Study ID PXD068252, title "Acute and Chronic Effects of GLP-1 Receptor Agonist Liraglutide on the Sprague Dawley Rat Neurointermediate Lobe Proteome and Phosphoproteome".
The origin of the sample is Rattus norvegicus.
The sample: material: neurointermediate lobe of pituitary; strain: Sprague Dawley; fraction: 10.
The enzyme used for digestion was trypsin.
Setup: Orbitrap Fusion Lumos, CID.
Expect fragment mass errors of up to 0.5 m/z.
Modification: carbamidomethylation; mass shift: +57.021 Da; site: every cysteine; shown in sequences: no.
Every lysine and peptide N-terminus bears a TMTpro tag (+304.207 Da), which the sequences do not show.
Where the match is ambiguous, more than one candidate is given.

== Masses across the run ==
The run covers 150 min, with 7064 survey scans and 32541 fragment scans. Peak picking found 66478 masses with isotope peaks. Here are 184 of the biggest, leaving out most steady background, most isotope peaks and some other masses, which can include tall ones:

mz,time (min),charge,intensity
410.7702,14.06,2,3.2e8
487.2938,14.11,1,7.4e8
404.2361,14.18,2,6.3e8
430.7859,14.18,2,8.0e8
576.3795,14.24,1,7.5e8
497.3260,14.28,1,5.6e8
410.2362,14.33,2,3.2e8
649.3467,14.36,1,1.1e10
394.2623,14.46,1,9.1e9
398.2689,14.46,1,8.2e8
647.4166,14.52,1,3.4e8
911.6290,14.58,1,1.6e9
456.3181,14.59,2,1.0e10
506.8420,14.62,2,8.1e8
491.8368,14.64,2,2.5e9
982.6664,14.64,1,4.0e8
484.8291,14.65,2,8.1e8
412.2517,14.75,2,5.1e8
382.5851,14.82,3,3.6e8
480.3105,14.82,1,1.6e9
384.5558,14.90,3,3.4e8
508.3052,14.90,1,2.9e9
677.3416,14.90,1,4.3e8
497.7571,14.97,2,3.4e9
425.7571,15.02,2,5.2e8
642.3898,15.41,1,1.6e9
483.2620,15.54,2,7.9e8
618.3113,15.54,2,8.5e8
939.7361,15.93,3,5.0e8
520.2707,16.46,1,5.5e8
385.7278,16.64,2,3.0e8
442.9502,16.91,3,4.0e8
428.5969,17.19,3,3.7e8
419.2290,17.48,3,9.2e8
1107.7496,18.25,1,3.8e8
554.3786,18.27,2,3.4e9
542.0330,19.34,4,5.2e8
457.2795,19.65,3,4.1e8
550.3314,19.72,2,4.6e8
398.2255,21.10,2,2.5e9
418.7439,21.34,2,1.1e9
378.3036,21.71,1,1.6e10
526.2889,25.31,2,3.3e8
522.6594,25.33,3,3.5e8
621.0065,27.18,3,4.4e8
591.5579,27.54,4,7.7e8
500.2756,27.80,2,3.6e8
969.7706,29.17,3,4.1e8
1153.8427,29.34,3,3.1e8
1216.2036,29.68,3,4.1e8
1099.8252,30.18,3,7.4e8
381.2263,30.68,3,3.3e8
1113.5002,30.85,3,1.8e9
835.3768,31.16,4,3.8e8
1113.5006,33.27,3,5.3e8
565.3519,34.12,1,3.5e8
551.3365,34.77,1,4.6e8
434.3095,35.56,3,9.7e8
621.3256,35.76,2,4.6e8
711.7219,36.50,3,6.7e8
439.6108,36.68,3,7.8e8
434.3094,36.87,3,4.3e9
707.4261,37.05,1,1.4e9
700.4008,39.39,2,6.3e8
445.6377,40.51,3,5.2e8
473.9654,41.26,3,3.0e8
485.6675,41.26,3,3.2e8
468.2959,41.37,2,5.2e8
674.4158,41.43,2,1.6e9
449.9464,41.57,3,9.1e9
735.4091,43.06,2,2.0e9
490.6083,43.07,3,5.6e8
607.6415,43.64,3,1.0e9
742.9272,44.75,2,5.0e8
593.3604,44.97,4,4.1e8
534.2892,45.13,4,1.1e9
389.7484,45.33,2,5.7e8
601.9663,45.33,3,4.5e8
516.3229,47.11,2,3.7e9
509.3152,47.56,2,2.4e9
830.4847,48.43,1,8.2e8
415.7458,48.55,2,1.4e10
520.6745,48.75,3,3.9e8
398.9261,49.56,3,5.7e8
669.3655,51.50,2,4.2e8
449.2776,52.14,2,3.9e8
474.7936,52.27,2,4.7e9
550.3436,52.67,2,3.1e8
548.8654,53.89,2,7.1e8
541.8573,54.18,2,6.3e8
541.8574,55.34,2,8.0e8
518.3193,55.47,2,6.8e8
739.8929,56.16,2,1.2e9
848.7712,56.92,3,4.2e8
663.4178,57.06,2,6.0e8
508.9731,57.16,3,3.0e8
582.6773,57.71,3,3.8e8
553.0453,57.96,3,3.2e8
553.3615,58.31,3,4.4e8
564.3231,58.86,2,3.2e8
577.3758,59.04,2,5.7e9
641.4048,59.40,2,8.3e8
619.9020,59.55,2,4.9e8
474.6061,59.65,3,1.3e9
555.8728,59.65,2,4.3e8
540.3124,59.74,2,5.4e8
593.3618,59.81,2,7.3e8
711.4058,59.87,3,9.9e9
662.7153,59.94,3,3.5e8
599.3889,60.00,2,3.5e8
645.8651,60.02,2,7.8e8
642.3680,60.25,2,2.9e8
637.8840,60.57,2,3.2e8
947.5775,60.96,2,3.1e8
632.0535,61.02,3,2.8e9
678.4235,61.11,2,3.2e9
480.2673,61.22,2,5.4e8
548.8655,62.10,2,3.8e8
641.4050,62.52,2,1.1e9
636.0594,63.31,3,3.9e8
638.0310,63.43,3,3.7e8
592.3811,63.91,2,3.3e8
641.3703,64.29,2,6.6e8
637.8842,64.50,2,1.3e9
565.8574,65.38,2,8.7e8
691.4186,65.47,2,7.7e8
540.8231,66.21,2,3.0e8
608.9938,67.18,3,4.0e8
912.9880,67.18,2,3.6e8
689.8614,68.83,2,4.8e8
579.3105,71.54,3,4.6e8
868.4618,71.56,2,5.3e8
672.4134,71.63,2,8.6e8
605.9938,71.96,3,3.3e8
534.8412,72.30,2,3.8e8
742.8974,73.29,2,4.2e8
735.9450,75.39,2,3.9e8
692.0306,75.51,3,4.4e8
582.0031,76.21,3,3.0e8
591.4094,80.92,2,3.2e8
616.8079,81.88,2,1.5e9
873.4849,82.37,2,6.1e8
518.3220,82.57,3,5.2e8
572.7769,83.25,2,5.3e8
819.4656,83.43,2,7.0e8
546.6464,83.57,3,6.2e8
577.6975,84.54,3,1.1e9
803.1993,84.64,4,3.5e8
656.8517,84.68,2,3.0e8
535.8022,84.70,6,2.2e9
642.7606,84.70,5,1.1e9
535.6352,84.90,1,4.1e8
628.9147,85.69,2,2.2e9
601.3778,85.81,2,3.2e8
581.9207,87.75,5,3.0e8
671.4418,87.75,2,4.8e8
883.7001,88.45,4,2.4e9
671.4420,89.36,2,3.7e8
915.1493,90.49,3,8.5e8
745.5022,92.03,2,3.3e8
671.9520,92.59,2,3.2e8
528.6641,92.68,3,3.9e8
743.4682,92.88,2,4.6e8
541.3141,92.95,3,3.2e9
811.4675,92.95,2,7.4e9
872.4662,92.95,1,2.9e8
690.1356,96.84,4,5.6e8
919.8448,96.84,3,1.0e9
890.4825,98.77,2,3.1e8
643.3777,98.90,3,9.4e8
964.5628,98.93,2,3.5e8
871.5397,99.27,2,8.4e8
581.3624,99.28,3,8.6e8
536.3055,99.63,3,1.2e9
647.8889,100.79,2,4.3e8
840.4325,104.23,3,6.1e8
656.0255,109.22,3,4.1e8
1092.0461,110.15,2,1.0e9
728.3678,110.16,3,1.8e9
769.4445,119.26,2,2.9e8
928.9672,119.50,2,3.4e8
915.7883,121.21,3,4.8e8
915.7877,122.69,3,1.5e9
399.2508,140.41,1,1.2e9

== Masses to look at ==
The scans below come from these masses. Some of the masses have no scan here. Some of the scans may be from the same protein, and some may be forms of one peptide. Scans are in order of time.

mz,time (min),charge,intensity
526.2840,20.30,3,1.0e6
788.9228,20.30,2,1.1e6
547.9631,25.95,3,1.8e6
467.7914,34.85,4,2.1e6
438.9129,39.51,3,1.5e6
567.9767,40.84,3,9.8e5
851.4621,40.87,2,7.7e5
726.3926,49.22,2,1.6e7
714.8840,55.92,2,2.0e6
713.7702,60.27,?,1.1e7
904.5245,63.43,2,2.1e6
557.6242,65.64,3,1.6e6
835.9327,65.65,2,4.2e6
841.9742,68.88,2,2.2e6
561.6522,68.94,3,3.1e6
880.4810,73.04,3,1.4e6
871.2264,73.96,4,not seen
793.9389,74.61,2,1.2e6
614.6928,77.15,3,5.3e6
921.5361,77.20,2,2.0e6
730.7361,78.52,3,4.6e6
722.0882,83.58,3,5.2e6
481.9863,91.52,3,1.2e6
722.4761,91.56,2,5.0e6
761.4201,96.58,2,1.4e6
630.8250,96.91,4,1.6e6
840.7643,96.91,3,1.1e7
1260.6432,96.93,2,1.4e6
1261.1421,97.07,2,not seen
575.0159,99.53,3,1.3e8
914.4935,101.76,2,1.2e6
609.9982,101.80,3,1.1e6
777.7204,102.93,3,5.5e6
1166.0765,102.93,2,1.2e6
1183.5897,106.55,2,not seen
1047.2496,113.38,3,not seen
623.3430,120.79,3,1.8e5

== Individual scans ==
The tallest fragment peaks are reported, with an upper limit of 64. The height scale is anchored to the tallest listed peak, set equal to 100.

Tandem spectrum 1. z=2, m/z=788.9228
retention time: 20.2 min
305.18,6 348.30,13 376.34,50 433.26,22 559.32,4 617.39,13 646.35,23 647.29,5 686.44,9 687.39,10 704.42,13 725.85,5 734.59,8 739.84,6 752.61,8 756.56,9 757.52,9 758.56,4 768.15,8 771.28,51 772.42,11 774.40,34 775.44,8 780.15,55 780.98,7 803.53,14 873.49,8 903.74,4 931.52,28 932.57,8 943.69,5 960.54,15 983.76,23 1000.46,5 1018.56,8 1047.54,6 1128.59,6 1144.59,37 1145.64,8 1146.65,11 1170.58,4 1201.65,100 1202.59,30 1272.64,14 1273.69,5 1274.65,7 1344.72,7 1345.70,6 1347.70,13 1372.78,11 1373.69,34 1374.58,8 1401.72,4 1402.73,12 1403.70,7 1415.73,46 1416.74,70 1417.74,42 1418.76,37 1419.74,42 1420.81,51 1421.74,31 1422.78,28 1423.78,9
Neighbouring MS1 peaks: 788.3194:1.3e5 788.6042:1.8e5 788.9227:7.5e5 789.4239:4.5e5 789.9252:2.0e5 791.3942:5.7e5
Top hit: AGPSSVQSQQQR
Probability correct: 99%
Protein: cGMP-binding cGMP specific phosphodiesterase (PDE5A1, Q9QYT6)
Identified fragments: 348.30 a1 | 376.34 b1 | 433.26 b2 | 559.32 y4 | 617.39 b4 | 646.35 y5 | 647.29 y5 13C | 686.44 b5-H2O | 687.39 b5-NH3 | 704.42 b5 | 774.40 y6 | 775.44 y6 13C | 780.15 precursor-H2O++ | 803.53 b6 | 873.49 y7 | 931.52 b7 | 932.57 b7 13C | 960.54 y8 | 1000.46 b8-H2O | 1018.56 b8 | 1047.54 y9 | 1128.59 b9-H2O | 1144.59 y10 | 1145.64 y10 13C | 1146.65 b9 | 1201.65 y11 | 1202.59 y11 13C | 1274.65 b10 | 1402.73 b11 | 1403.70 b11 13C

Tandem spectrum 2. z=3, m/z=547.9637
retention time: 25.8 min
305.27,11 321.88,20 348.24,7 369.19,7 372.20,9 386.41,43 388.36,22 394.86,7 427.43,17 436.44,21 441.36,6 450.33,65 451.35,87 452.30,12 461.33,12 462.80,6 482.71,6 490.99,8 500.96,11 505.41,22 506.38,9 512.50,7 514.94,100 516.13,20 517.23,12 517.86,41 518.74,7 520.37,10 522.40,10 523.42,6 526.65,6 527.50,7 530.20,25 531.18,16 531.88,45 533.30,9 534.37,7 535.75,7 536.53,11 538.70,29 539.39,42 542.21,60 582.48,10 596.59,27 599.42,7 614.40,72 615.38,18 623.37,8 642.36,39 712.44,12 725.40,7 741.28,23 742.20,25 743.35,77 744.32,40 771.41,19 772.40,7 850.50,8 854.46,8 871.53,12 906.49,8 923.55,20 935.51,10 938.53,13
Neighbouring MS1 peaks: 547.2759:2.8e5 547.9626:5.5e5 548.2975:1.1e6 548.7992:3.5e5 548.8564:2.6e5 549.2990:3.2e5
Top hit: AEHEQEYK
Probability correct: 99%
Protein: non-specific serine/threonine protein kinase (Tnik, A0A8I5ZQ07)
Identified fragments: 321.88 b3++ | 348.24 a1 | 372.20 y3++ | 386.41 b4++ | 427.43 y4-H2O++ | 436.44 y4++ | 441.36 b5-H2O++ | 450.33 b5++ | 451.35 y1 | 452.30 y1 13C | 500.96 y5++ | 505.41 b2 | 506.38 b2 13C | 514.94 b6++ | 542.21 precursor-H2O+++ | 596.59 b7++ | 614.40 y2 | 615.38 y2 13C | 642.36 b3 | 725.40 y3-H2O | 743.35 y3 | 744.32 y3 13C | 771.41 b4 | 772.40 b4 13C | 854.46 y4-NH3 | 871.53 y4

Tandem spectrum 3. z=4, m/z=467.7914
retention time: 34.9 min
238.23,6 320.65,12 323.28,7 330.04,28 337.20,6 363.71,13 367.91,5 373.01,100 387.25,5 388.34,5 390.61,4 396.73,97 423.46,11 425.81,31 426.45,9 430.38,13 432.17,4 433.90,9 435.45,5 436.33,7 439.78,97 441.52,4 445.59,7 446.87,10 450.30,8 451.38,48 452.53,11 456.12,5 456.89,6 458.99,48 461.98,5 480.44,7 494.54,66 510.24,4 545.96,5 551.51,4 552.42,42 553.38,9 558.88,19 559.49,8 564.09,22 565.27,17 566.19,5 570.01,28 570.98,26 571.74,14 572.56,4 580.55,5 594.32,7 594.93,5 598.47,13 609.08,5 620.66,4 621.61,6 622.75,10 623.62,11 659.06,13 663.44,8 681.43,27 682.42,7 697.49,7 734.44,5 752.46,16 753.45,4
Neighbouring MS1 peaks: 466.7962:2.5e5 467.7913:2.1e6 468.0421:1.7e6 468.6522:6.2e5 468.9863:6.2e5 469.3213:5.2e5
Top hit: LKHEAETK
Probability correct: 98%
Protein: WASH complex subunit 4 (Washc4, A0ABK0LHS6)
Identified fragments: 373.01 b4+++ | 396.73 b5+++ | 425.81 b2++ | 439.78 b6+++ | 441.52 y5++ | 451.38 y1 | 452.53 y1 13C | 494.54 b3++ | 552.42 y2 | 553.38 y2 13C | 558.88 b4++ | 659.06 b6++ | 663.44 y3-H2O | 681.43 y3 | 682.42 y3 13C | 752.46 y4 | 753.45 y4 13C

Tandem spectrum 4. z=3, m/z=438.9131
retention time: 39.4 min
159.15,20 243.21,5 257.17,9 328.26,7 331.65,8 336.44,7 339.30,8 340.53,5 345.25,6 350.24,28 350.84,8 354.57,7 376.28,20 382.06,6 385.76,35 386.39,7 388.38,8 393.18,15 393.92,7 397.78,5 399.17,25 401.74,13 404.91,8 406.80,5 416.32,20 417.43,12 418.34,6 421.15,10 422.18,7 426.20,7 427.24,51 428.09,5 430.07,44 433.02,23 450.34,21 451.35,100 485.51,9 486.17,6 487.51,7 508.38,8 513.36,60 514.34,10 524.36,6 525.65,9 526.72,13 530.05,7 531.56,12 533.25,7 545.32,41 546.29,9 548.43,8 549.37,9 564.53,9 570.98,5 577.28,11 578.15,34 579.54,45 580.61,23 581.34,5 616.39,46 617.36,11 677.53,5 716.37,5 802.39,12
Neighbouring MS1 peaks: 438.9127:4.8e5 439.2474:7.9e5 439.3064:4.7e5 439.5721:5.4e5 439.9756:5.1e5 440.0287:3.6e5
Top hit: AHWAEAVAR
Probability correct: 99%
Protein: Exocyst complex component 3-like 2 (Exoc3l2, A0ABK0LK26)
Identified fragments: 159.15 immonium W | 257.17 b2++ | 328.26 y3-NH3 | 345.25 y3 | 350.24 b3++ | 376.28 b1 | 385.76 b4++ | 401.74 y7++ | 416.32 y4 | 433.02 precursor-H2O+++ | 450.34 b5++ | 513.36 b2 | 514.34 b2 13C | 545.32 y5 | 546.29 y5 13C | 570.98 b8++ | 616.39 y6 | 617.36 y6 13C | 802.39 y7

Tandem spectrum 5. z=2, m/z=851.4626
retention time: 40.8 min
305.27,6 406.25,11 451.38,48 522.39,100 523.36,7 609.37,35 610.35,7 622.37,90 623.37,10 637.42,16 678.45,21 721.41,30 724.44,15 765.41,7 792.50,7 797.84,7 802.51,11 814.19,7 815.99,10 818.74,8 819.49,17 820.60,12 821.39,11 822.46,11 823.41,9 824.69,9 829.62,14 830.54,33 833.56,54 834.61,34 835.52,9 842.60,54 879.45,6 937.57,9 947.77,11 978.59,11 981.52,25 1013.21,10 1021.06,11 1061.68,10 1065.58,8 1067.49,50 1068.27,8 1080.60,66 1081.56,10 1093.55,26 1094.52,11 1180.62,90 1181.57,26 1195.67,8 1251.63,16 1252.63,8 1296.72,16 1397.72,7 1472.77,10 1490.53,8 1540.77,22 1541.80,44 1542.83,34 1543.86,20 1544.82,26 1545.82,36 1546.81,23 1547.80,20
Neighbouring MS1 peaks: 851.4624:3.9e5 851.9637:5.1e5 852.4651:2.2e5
Top hit: TTDVESQDAK
Probability correct: 99%
Protein: Zinc finger protein 830 (Znf830, Q3MHS2)
Identified fragments: 406.25 b1 | 451.38 y1 | 522.39 y2 | 523.36 y2 13C | 622.37 b3 | 623.37 b3 13C | 637.42 y3 | 721.41 b4 | 765.41 y4 | 842.60 precursor-H2O++ | 937.57 b6 | 981.52 y6 | 1065.58 b7 | 1080.60 y7 | 1081.56 y7 13C | 1180.62 b8 | 1181.57 b8 13C | 1195.67 y8 | 1251.63 b9 | 1252.63 b9 13C | 1296.72 y9

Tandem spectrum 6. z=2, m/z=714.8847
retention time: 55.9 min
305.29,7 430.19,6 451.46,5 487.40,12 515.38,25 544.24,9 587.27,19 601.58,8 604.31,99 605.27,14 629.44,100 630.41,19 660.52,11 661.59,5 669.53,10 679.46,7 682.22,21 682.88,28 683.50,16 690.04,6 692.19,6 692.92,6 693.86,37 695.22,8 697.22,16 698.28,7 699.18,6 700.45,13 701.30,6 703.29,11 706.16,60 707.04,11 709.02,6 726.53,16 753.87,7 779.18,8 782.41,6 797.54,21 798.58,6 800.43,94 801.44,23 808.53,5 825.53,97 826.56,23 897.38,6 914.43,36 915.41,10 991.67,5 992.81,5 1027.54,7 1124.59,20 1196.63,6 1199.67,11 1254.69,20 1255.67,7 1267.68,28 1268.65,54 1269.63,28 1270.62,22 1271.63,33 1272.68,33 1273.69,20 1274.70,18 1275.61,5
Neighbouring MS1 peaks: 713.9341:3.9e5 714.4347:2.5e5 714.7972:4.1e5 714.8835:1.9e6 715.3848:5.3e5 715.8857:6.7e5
Top hit: PLNPVPGCDR
Probability correct: 99%
Protein: Cation-independent mannose-6-phosphate receptor (Igf2r, G3V824)
Identified fragments: 487.40 a2 | 515.38 b2 | 587.27 y5-NH3 | 601.58 a3 | 604.31 y5 | 605.27 y5 13C | 629.44 b3 | 630.41 b3 13C | 703.29 y6 | 706.16 precursor-H2O++ | 726.53 b4 | 782.41 y7-H2O | 797.54 a5 | 800.43 y7 | 801.44 y7 13C | 808.53 b5-NH3 | 825.53 b5 | 826.56 b5 13C | 897.38 y8-NH3 | 914.43 y8 | 915.41 y8 13C | 1027.54 y9 | 1254.69 b9 | 1255.67 b9 13C

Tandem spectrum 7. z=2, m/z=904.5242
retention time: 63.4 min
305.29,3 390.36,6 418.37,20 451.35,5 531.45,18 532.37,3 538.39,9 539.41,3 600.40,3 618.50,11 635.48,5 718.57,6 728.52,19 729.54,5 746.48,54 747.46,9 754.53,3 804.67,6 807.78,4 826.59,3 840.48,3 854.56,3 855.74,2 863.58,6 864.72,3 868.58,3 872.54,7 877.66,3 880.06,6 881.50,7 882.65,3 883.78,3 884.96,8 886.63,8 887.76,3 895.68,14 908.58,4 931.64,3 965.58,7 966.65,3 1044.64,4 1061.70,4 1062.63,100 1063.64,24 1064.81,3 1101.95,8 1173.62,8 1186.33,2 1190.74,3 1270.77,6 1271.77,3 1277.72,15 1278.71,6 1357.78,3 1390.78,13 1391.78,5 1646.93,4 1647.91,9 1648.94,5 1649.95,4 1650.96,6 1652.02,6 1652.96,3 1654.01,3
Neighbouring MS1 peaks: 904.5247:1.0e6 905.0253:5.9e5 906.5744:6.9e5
Top hit: IISQPGPGSESK
Probability correct: 99%
Protein: Protein piccolo (Pclo, Q9JKS6)
Identified fragments: 390.36 a1 | 418.37 b1 | 451.35 y1 | 531.45 b2 | 532.37 b2 13C | 538.39 y2 | 539.41 y2 13C | 600.40 b3-H2O | 618.50 b3 | 718.57 a4 | 728.52 b4-H2O | 746.48 b4 | 747.46 b4 13C | 754.53 y4 | 826.59 b5-NH3 | 895.68 precursor-H2O++ | 908.58 y6 | 965.58 y7 | 966.65 y7 13C | 1044.64 y8-H2O | 1062.63 y8 | 1063.64 y8 13C | 1173.62 y9-NH3 | 1190.74 y9 | 1270.77 b10 | 1271.77 b10 13C | 1277.72 y10 | 1278.71 y10 13C | 1357.78 b11 | 1390.78 y11 | 1391.78 y11 13C

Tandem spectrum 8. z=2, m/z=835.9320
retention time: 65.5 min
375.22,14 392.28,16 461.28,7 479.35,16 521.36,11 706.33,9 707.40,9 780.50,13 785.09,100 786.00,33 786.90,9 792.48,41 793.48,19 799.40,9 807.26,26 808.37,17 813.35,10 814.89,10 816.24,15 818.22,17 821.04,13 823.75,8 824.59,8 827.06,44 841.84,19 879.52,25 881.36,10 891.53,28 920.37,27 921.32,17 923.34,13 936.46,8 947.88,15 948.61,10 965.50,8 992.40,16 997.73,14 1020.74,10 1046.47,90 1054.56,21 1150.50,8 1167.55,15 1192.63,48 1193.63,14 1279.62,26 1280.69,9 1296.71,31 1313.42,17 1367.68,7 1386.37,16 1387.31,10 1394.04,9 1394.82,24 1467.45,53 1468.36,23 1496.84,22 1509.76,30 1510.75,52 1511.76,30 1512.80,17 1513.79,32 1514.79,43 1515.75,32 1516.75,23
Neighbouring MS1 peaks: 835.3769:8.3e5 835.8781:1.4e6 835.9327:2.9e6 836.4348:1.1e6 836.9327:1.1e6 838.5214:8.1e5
Top hit: SSPSEVYLEAER
Probability correct: 99%
Protein: Osmosensitive cation channel TMEM63C (Tmem63c, D3ZNF5)
Identified fragments: 375.22 y3 | 392.28 b1 | 461.28 b2-H2O | 479.35 b2 | 780.50 y6 | 792.48 b5 | 793.48 b5 13C | 827.06 precursor-H2O++ | 879.52 y7 | 891.53 b6 | 1054.56 b7 | 1167.55 b8 | 1192.63 y10 | 1193.63 y10 13C | 1279.62 y11 | 1280.69 y11 13C | 1296.71 b9 | 1367.68 b10 | 1496.84 b11

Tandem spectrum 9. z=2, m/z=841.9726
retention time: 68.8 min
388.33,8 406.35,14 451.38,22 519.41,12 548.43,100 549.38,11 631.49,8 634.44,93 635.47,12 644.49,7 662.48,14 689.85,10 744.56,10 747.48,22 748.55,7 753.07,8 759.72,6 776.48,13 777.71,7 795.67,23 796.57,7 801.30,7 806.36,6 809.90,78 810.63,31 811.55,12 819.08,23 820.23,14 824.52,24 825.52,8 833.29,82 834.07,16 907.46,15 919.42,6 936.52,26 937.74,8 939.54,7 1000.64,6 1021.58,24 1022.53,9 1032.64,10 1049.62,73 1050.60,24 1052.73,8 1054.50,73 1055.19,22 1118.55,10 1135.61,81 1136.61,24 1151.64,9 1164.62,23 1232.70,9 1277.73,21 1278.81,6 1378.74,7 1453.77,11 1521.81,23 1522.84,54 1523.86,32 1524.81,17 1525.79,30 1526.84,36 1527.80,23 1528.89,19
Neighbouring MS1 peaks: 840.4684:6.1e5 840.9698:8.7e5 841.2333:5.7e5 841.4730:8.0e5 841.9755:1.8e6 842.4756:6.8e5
Top hit: TIDLCNNPK
Probability correct: 99%
Protein: UDP-glucose glycoprotein glucosyltransferase 2 (ENSRNOG00000063112, A0A8I6AAP2)
Identified fragments: 406.35 b1 | 451.38 y1 | 519.41 b2 | 548.43 y2 | 549.38 y2 13C | 634.44 b3 | 635.47 b3 13C | 644.49 y3-H2O | 662.48 y3 | 747.48 b4 | 748.55 b4 13C | 776.48 y4 | 833.29 precursor-H2O++ | 907.46 b5 | 919.42 y5-NH3 | 936.52 y5 | 1021.58 b6 | 1022.53 b6 13C | 1032.64 y6-NH3 | 1049.62 y6 | 1050.60 y6 13C | 1118.55 b7-NH3 | 1135.61 b7 | 1136.61 b7 13C | 1164.62 y7 | 1232.70 b8 | 1277.73 y8 | 1278.81 y8 13C

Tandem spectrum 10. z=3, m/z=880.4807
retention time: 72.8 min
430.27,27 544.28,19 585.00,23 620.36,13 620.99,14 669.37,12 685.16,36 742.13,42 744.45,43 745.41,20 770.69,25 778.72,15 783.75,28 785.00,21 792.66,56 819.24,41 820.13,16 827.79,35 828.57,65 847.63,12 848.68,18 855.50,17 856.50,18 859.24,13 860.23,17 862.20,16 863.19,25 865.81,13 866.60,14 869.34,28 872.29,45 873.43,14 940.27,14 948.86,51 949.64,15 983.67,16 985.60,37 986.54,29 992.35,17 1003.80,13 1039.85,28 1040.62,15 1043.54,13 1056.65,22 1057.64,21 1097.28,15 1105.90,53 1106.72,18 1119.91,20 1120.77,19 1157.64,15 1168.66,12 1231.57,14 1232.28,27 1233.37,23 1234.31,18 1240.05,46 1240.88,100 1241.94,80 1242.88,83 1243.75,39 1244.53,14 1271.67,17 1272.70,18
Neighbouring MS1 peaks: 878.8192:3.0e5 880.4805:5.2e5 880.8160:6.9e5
Top hit: SKENTAENTALQSLNPSAR
Probability correct: 99%
Protein: A-kinase anchor protein SPHKAP (Sphkap, P0C6C0)
Identified fragments: 430.27 y4 | 544.28 y5 | 585.00 b5++ | 620.36 b6++ | 685.16 b7++ | 742.13 b8++ | 744.45 y7 | 745.41 y7 13C | 792.66 b9++ | 827.79 b10++ | 855.50 y8-NH3 | 948.86 b12++ | 985.60 y9 | 986.54 y9 13C | 992.35 b13++ | 1056.65 y10 | 1105.90 b15++ | 1157.64 y11 | 1168.66 b5 | 1271.67 y12

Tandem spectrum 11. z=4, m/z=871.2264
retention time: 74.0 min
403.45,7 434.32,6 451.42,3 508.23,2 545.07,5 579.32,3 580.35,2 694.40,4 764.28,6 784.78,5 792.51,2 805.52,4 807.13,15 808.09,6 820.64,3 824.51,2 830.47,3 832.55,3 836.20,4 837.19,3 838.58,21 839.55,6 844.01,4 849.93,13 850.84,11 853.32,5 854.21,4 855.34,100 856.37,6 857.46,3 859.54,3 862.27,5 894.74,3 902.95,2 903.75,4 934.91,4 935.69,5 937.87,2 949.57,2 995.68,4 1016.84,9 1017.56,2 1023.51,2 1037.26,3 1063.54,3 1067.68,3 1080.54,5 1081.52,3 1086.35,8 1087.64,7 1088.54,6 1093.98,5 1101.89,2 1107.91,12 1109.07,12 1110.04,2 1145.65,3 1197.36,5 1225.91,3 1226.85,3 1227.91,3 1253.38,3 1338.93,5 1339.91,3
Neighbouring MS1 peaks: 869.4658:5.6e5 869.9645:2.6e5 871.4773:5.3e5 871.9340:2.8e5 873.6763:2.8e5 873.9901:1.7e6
Top hit: EPM[Oxidation]NLASQMNKPGIQEPADKPTR isolated at M+1
Probability correct: 85%
Alternatives: EP[Oxidation]MNLASQMNKPGIQEPADKPTR isolated at M+1 [10%]
Protein: Protein SCAI (Scai, A0A8I6GB80)
Identified fragments for the leading candidate: 434.32 b1 | 792.51 b4 | 805.52 y4 | 807.13 y12++ or y16+++ | 1016.84 y22+++ | 1063.54 b7 | 1145.65 y15++ | 1253.38 y17++

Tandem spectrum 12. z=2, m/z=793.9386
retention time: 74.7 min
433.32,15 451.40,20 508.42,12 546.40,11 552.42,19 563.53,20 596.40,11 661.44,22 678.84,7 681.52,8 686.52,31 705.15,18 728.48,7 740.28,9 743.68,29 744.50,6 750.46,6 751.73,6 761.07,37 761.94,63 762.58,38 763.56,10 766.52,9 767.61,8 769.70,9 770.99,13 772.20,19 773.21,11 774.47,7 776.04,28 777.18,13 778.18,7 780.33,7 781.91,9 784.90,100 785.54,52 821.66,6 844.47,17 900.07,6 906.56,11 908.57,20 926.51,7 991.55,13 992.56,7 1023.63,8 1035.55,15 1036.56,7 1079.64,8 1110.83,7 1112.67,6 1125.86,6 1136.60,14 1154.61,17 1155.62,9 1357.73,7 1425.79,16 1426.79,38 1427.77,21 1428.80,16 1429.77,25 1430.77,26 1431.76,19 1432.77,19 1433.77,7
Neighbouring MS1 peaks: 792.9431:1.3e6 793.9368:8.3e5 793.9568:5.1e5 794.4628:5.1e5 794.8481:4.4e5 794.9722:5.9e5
Top hit: QYFYETK
Probability correct: 99%
Protein: Neurotrophic factor BDNF precursor form (Bdnf, P23363)
Identified fragments: 433.32 b1 | 451.40 y1 | 552.42 y2 | 596.40 b2 | 681.52 y3 | 784.90 precursor-H2O++ | 844.47 y4 | 906.56 b4 | 991.55 y5 | 992.56 y5 13C | 1035.55 b5 | 1036.56 b5 13C | 1136.60 b6 | 1154.61 y6 | 1155.62 y6 13C

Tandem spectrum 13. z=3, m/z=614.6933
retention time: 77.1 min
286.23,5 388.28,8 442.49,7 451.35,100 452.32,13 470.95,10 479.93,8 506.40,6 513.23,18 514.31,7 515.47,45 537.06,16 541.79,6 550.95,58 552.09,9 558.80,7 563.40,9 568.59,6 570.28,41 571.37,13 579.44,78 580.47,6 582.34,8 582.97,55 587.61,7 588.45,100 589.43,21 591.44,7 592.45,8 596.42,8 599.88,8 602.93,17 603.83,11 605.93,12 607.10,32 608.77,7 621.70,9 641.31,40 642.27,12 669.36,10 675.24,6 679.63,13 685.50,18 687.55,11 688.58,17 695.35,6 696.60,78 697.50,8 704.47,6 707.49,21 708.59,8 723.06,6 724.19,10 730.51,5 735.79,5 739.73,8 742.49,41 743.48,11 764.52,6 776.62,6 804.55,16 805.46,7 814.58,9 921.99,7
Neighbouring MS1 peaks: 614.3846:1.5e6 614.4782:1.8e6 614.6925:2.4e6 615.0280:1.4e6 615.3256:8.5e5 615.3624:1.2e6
Top hit: ALVPESGAAGAYK
Probability correct: 99%
Protein: DNA repair protein XRCC4 (Xrcc4, A0A8I5Y5Z6)
Identified fragments: 451.35 y1 | 452.32 y1 13C | 470.95 b7-H2O++ | 479.93 b7++ | 515.47 b8++ | 550.95 b9++ | 579.44 y9++ or b10++ | 588.45 b3 | 589.43 b3 13C | 596.42 y2-H2O | 605.93 b11-H2O++ | 685.50 y3 or b4 | 687.55 b12-H2O++ | 696.60 b12++ | 742.49 y4 | 743.48 y4 13C | 814.58 b5

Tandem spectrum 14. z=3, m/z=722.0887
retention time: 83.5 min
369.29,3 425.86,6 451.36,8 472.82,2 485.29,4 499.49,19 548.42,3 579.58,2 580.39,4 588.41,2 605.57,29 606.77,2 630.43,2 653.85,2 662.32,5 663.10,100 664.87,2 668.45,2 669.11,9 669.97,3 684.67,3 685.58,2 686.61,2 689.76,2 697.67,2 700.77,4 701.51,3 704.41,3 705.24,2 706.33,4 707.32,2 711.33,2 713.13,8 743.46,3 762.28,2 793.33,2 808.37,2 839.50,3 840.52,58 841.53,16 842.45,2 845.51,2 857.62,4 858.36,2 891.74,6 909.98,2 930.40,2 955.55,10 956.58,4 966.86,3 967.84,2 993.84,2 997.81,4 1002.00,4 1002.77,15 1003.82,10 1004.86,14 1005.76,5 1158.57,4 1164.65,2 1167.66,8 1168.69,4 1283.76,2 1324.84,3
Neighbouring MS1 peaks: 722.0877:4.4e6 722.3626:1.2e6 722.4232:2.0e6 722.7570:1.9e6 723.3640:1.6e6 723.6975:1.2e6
Top hit: KLFPDDPYEK
Probability correct: 99%
Protein: Glutathione S-transferase omega-1 (Gsto1, Q9Z339)
Identified fragments: 369.29 b1++ | 425.86 b2++ | 451.36 y1 | 499.49 b3++ | 580.39 y2 | 605.57 b5++ | 663.10 b6++ | 743.46 y3 | 840.52 y4 | 841.53 y4 13C | 857.62 b9++ | 955.55 y5 | 956.58 y5 13C | 997.81 b3 | 1167.66 y7 | 1168.69 y7 13C | 1324.84 b6

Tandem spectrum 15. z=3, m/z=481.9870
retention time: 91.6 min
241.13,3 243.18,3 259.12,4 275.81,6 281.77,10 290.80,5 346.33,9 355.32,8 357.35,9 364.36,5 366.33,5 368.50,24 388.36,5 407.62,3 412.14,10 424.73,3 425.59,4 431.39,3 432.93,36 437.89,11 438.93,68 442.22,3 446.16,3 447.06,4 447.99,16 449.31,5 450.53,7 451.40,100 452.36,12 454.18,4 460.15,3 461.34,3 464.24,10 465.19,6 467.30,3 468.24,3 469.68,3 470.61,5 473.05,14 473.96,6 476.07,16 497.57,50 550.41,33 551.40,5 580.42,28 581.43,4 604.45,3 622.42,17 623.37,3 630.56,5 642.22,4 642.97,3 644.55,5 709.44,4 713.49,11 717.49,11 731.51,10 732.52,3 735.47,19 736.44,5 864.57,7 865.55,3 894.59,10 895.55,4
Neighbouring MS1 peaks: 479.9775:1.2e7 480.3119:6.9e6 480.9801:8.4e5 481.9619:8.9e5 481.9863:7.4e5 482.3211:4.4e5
Top hit: LVLTYVK
Probability correct: 98%
Protein: Cation-independent mannose-6-phosphate receptor (Igf2r, G3V824)
Identified fragments: 357.35 y3++ or b4-H2O++ | 438.93 b5-H2O++ | 447.99 b5++ | 451.40 y1 | 452.36 y1 13C | 464.24 y5++ | 476.07 precursor-H2O+++ | 497.57 b6++ | 550.41 y2 | 551.40 y2 13C | 630.56 b3 | 713.49 y3 | 731.51 b4 | 732.52 b4 13C | 894.59 b5 | 895.55 b5 13C

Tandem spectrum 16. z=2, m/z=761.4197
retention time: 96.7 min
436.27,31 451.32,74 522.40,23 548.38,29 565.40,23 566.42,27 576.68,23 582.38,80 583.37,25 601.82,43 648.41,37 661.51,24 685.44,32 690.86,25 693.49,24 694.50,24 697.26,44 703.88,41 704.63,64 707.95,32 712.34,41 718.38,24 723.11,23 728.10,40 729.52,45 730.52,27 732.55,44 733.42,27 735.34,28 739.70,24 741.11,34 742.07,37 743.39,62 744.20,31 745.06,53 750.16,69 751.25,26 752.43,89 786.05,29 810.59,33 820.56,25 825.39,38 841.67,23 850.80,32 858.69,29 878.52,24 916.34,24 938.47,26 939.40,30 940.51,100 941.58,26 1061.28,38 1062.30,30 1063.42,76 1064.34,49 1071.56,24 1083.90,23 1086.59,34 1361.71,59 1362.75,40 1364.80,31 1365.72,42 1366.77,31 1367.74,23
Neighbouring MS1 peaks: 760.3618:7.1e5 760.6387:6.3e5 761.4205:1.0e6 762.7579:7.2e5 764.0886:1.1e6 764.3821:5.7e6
Top hit: MFELDMK
Probability correct: 99%
Protein: Poly(A) polymerase (Papola, A0A8I6A6U9)
Identified fragments: 436.27 b1 | 451.32 y1 | 565.40 b2-H2O or y2-NH3 | 582.38 y2 | 583.37 b2 | 694.50 b3-H2O | 697.26 y3 | 712.34 b3 | 752.43 precursor-H2O++ | 810.59 y4 | 825.39 b4 | 939.40 y5 | 940.51 b5 | 941.58 b5 13C | 1071.56 b6 | 1086.59 y6

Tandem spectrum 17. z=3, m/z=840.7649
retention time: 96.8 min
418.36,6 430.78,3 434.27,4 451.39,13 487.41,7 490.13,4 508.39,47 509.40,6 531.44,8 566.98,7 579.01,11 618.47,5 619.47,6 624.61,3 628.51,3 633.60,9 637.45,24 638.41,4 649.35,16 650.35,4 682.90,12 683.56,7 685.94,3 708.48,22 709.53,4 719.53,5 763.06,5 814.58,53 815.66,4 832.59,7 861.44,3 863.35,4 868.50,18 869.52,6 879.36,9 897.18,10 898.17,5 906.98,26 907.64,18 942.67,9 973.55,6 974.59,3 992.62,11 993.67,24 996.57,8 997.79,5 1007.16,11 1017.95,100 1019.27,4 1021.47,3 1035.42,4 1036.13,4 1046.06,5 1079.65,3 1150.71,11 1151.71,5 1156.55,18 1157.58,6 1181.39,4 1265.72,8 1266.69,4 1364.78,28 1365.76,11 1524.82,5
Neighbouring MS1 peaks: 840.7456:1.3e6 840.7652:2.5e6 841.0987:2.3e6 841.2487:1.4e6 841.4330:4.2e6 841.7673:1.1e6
Top hit: LLSTLCSADVCQCAEGK
Probability correct: 99%
Protein: Complement C4 (C4, P08649)
Identified fragments: 418.36 b1 | 451.39 y1 | 508.39 y2 | 509.40 y2 13C | 531.44 b2 | 566.98 b8-H2O++ | 579.01 y7++ | 618.47 b3 | 628.51 y8++ | 633.60 b9++ | 637.45 y3 | 638.41 y3 13C | 682.90 b10++ | 685.94 y9++ | 708.48 y4 | 709.53 y4 13C | 719.53 b4 | 763.06 b11++ | 814.58 b5-H2O | 815.66 b5-H2O 13C | 832.59 b5 | 868.50 y5 | 869.52 y5 13C | 906.98 b13++ | 942.67 b14++ | 992.62 b6 | 996.57 y6 | 1007.16 b15++ | 1079.65 b7 | 1150.71 b8 | 1151.71 b8 13C | 1156.55 y7 | 1157.58 y7 13C | 1265.72 b9 | 1266.69 b9 13C | 1364.78 b10 | 1365.76 b10 13C | 1524.82 b11

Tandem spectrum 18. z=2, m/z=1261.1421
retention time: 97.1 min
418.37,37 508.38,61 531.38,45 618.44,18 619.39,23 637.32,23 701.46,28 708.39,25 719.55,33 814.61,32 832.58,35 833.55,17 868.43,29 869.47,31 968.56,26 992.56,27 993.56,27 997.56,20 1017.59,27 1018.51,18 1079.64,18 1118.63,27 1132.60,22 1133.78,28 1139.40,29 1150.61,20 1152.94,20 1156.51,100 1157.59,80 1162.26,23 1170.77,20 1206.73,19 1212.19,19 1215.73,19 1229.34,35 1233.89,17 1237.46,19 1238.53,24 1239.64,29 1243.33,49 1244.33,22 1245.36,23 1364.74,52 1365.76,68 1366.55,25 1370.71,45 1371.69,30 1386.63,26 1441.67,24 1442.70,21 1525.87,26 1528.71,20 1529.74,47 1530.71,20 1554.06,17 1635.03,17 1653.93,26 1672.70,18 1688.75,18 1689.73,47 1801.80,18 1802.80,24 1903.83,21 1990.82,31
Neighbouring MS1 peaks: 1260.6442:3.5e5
Relative to scan 17, the neutral mass is about 1.00 Da heavier. Shared peaks include scan 17's b6, b7, b8, b10, y2, y3, y4 and y5.
Top hit: LLSTLCSADVCQ[Deamidated]CAEGK
Probability correct: 75%
Alternatives: LLSTLCSADVCQCAEGK isolated at M+1 [15%]
Protein: Complement C4 (C4, P08649)
Identified fragments for the leading candidate: 418.37 b1 | 508.38 y2 | 531.38 b2 | 618.44 b3 | 619.39 y3-H2O | 637.32 y3 | 701.46 b4-H2O | 708.39 y4 | 719.55 b4 | 814.61 b5-H2O | 832.58 b5 | 833.55 b5 13C | 868.43 y5 | 992.56 b6 | 997.56 y6 | 1079.64 b7 | 1132.60 b8-H2O | 1150.61 b8 | 1157.59 y7 | 1238.53 y8-H2O | 1239.64 y8-NH3 | 1364.74 b10 | 1371.69 y9 | 1442.70 y10 | 1529.74 y11 | 1530.71 y11 13C | 1653.93 b12 | 1672.70 y12-NH3 | 1689.73 y12 | 1802.80 y13 | 1903.83 y14 | 1990.82 y15

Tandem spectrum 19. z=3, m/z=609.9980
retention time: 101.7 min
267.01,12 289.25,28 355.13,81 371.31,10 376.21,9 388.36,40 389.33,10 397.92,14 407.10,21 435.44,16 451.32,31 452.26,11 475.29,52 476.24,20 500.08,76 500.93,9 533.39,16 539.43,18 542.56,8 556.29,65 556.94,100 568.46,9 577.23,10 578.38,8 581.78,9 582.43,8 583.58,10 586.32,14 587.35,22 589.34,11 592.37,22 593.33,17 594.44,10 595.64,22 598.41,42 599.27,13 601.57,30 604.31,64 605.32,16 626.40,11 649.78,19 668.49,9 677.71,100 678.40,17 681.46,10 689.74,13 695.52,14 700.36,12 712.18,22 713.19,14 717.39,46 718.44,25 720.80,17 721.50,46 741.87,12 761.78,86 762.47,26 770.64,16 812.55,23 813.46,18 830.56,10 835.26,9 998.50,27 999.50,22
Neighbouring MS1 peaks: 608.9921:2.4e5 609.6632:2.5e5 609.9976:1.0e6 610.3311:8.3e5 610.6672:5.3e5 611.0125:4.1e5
Top hit: AYSSVGELLESVNR
Probability correct: 99%
Protein: A-kinase anchor protein SPHKAP (Sphkap, P0C6C0)
Identified fragments: 289.25 y2 | 376.21 b1 | 388.36 y3 | 389.33 y3 13C | 475.29 y4 | 476.24 y4 13C | 500.08 b7++ | 539.43 b2 | 556.29 b8++ | 586.32 y5-H2O | 598.41 a3 | 601.57 y11++ | 604.31 y5 | 605.32 y5 13C | 626.40 b3 | 668.49 b10-H2O++ | 677.71 b10++ | 700.36 y6-NH3 | 717.39 y6 | 718.44 y6 13C | 770.64 b12++ | 812.55 b5 | 830.56 y7 | 998.50 b7

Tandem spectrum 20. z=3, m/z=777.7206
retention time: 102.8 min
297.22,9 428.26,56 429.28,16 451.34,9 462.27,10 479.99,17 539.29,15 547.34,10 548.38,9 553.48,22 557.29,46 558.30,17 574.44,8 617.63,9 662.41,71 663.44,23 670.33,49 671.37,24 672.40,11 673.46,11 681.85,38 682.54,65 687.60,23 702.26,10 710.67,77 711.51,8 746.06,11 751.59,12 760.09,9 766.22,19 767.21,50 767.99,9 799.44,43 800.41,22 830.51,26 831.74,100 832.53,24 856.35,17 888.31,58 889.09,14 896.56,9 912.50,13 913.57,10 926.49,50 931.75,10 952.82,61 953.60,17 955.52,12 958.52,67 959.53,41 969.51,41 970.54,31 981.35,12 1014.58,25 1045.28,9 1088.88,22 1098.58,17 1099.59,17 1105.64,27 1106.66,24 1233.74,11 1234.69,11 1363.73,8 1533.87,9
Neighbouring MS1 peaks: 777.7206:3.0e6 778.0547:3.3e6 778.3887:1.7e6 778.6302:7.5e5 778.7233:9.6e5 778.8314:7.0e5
Top hit: ELDPAQFQEGLELEGQSH
Probability correct: 99%
Protein: Osmosensitive cation channel TMEM63C (Tmem63c, D3ZNF5)
Identified fragments: 428.26 y4 | 429.28 y4 13C | 479.99 b6++ | 539.29 y5-H2O | 547.34 b2 | 553.48 b7++ | 557.29 y5 | 558.30 y5 13C | 662.41 b3 | 663.44 b3 13C | 670.33 y6 | 671.37 y6 13C | 681.85 b9++ | 687.60 y12++ | 710.67 b10++ | 751.59 y13++ | 767.21 b11++ | 799.44 y7 | 800.41 y7 13C | 830.51 b5 | 831.74 b12++ | 888.31 b13++ | 912.50 y8 | 952.82 b14++ | 958.52 b6 | 959.53 b6 13C | 969.51 y9 | 970.54 y9 13C | 981.35 b15++ | 1045.28 b16++ | 1088.88 b17++ | 1098.58 y10 | 1105.64 b7 | 1106.66 b7 13C | 1233.74 b8 | 1234.69 b8 13C

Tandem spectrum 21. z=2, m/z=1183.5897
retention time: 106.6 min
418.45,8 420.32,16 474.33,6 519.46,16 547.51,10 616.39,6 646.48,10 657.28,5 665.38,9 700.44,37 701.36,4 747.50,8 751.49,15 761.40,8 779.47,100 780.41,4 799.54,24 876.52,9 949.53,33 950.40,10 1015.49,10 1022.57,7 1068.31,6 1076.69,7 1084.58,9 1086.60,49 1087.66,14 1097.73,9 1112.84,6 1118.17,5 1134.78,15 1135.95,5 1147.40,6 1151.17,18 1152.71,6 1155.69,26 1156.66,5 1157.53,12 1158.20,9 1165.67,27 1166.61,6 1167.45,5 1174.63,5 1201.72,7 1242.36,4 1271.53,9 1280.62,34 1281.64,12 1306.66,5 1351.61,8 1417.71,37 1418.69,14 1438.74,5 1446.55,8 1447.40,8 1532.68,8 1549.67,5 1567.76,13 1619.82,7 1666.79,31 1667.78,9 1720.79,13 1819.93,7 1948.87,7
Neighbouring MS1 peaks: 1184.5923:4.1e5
Top hit: LEVTSDSEDASEVPEWLR
Probability correct: 99%
Protein: Kinesin family member 13B (Kif13b, A0ABK0LK29)
Identified fragments: 418.45 b1 | 474.33 y3 | 519.46 a2 | 547.51 b2 | 646.48 b3 | 700.44 y5 | 701.36 y5 13C | 747.50 b4 | 799.54 y6 | 949.53 b6 | 950.40 b6 13C | 1015.49 y8 | 1086.60 y9 | 1087.66 y9 13C | 1165.67 b8 | 1166.61 b8 13C | 1174.63 precursor-H2O++ | 1201.72 y10 | 1280.62 b9 | 1281.64 b9 13C | 1351.61 b10 | 1417.71 y12 | 1418.69 y12 13C | 1438.74 b11 | 1532.68 y13 | 1549.67 b12-H2O | 1567.76 b12 | 1619.82 y14 | 1666.79 b13 | 1667.78 b13 13C | 1720.79 y15 | 1819.93 y16 | 1948.87 y17

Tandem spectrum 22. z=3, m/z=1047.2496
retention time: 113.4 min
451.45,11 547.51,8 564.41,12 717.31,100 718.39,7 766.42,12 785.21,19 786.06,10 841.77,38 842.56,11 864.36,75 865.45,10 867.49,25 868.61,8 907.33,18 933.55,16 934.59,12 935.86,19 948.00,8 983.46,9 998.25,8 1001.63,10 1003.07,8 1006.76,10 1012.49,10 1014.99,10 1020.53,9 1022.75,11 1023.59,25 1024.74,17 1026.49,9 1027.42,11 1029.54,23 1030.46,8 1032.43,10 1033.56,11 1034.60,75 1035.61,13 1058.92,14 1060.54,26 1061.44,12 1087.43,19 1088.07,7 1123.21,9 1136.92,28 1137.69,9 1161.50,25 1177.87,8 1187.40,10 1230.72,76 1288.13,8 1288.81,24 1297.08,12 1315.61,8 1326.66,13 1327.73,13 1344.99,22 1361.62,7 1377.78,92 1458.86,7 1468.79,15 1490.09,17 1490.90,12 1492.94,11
Top hit: LEPSKEYLIMGMDGVTSDLK isolated at M+1
Probability correct: 99%
Protein: Complement C4 (C4, P08649)
Identified fragments: 451.45 y1 | 564.41 y2 | 766.42 y4 | 785.21 b8++ | 841.77 b9++ | 867.49 y5 | 868.61 y5 13C | 907.33 b10++ | 935.86 b11++ | 1023.59 y7 | 1024.74 y7 13C | 1058.92 b13++ | 1087.43 b14++ | 1136.92 b15++ | 1187.40 b16++ | 1230.72 b17++ | 1297.08 y18++ | 1326.66 y10 | 1327.73 y10 13C | 1344.99 b19++ | 1361.62 y19++

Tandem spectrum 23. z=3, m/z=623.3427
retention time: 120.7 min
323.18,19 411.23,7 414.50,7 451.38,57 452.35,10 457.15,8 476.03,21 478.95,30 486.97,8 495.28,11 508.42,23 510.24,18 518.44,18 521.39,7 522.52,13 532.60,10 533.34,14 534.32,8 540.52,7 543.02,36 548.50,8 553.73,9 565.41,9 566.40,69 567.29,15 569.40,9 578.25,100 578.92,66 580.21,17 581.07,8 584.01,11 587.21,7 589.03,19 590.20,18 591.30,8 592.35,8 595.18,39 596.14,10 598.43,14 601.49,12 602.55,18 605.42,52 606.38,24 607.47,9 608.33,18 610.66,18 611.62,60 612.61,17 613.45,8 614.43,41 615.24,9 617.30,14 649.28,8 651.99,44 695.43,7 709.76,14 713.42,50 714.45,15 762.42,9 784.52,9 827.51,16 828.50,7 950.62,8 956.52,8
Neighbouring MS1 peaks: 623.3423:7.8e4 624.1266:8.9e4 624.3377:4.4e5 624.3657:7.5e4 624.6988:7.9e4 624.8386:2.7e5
Top hit: FN[Deamidated]FLEQAFDK
Probability correct: 98%
Protein: Potassium channel tetramerization domain containing 12 (Kctd12, A0A8I5Y7I2)
Identified fragments: 451.38 y1 | 457.15 y5++ | 478.95 b5++ | 521.39 y6++ | 543.02 b6++ | 566.40 y2 | 578.25 b7++ or y7++ | 695.43 y3-H2O | 709.76 b9++ | 713.42 y3 | 784.52 y4 | 827.51 b4 | 828.50 b4 13C | 956.52 b5

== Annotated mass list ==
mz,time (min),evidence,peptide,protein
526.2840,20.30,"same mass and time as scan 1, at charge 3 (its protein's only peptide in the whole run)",AGPSSVQSQQQR,PDE5A1 (rests on one peptide)
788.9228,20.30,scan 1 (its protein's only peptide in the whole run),AGPSSVQSQQQR,PDE5A1 (rests on one peptide)
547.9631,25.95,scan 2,AEHEQEYK,Tnik
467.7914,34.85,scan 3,LKHEAETK,Washc4
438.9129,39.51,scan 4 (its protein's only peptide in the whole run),AHWAEAVAR,Exoc3l2 (rests on one peptide)
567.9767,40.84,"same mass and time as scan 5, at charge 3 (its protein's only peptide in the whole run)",TTDVESQDAK,Znf830 (rests on one peptide)
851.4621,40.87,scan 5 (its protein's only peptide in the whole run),TTDVESQDAK,Znf830 (rests on one peptide)
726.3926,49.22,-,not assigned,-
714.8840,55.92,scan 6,PLNPVPGCDR,Igf2r
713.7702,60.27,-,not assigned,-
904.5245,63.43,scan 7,IISQPGPGSESK,Pclo
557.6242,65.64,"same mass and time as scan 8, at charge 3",SSPSEVYLEAER,Tmem63c
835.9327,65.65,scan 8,SSPSEVYLEAER,Tmem63c
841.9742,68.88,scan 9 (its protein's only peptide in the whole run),TIDLCNNPK,UDP-glucose glycoprotein glucosyltransferase 2 (A0A8I6AAP2) (rests on one peptide)
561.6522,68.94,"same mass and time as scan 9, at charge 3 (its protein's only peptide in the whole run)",TIDLCNNPK,UDP-glucose glycoprotein glucosyltransferase 2 (A0A8I6AAP2) (rests on one peptide)
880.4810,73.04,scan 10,SKENTAENTALQSLNPSAR,Sphkap
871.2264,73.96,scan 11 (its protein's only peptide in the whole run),EPM[Oxidation]NLASQMNKPGIQEPADKPTR isolated at M+1 (site uncertain),Scai (rests on one peptide)
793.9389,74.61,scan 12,QYFYETK,Bdnf
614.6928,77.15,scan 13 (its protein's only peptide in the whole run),ALVPESGAAGAYK,Xrcc4 (rests on one peptide)
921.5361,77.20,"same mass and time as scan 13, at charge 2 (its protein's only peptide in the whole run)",ALVPESGAAGAYK,Xrcc4 (rests on one peptide)
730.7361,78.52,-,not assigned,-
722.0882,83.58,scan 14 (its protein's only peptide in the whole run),KLFPDDPYEK,Gsto1 (rests on one peptide)
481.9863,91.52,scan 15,LVLTYVK,Igf2r
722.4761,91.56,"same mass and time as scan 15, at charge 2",LVLTYVK,Igf2r
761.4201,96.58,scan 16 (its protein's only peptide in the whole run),MFELDMK,Papola (rests on one peptide)
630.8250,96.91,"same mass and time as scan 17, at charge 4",LLSTLCSADVCQCAEGK,C4
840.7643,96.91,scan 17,LLSTLCSADVCQCAEGK,C4
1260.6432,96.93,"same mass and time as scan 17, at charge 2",LLSTLCSADVCQCAEGK,C4
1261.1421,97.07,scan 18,LLSTLCSADVCQ[Deamidated]CAEGK (uncertain),C4
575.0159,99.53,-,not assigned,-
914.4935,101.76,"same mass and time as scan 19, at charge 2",AYSSVGELLESVNR,Sphkap
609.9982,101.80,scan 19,AYSSVGELLESVNR,Sphkap
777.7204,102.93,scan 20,ELDPAQFQEGLELEGQSH,Tmem63c
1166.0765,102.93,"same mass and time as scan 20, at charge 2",ELDPAQFQEGLELEGQSH,Tmem63c
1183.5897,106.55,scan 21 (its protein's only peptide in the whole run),LEVTSDSEDASEVPEWLR,Kif13b (rests on one peptide)
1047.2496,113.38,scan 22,LEPSKEYLIMGMDGVTSDLK isolated at M+1,C4
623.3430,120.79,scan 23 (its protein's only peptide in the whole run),FN[Deamidated]FLEQAFDK,Kctd12 (rests on one peptide)

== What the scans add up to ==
- Scans 6 and 15: 2 peptides of Cation-independent mannose-6-phosphate receptor (Igf2r, G3V824). These scans cover residues 253-259 and 808-817 of its 2481 residues.
- Scans 8 and 20: 2 peptides of Osmosensitive cation channel TMEM63C (Tmem63c, D3ZNF5). These scans cover residues 88-99 and 785-802 of its 802 residues.
- Scans 10 and 19: 2 peptides of A-kinase anchor protein SPHKAP (Sphkap, P0C6C0). These scans cover residues 284-302 and 628-641 of its 1683 residues.
- Scans 17, 18 and 22: 2 peptides of Complement C4 (C4, P08649). These scans cover residues 1571-1587 and 1670-1689 of its 1737 residues.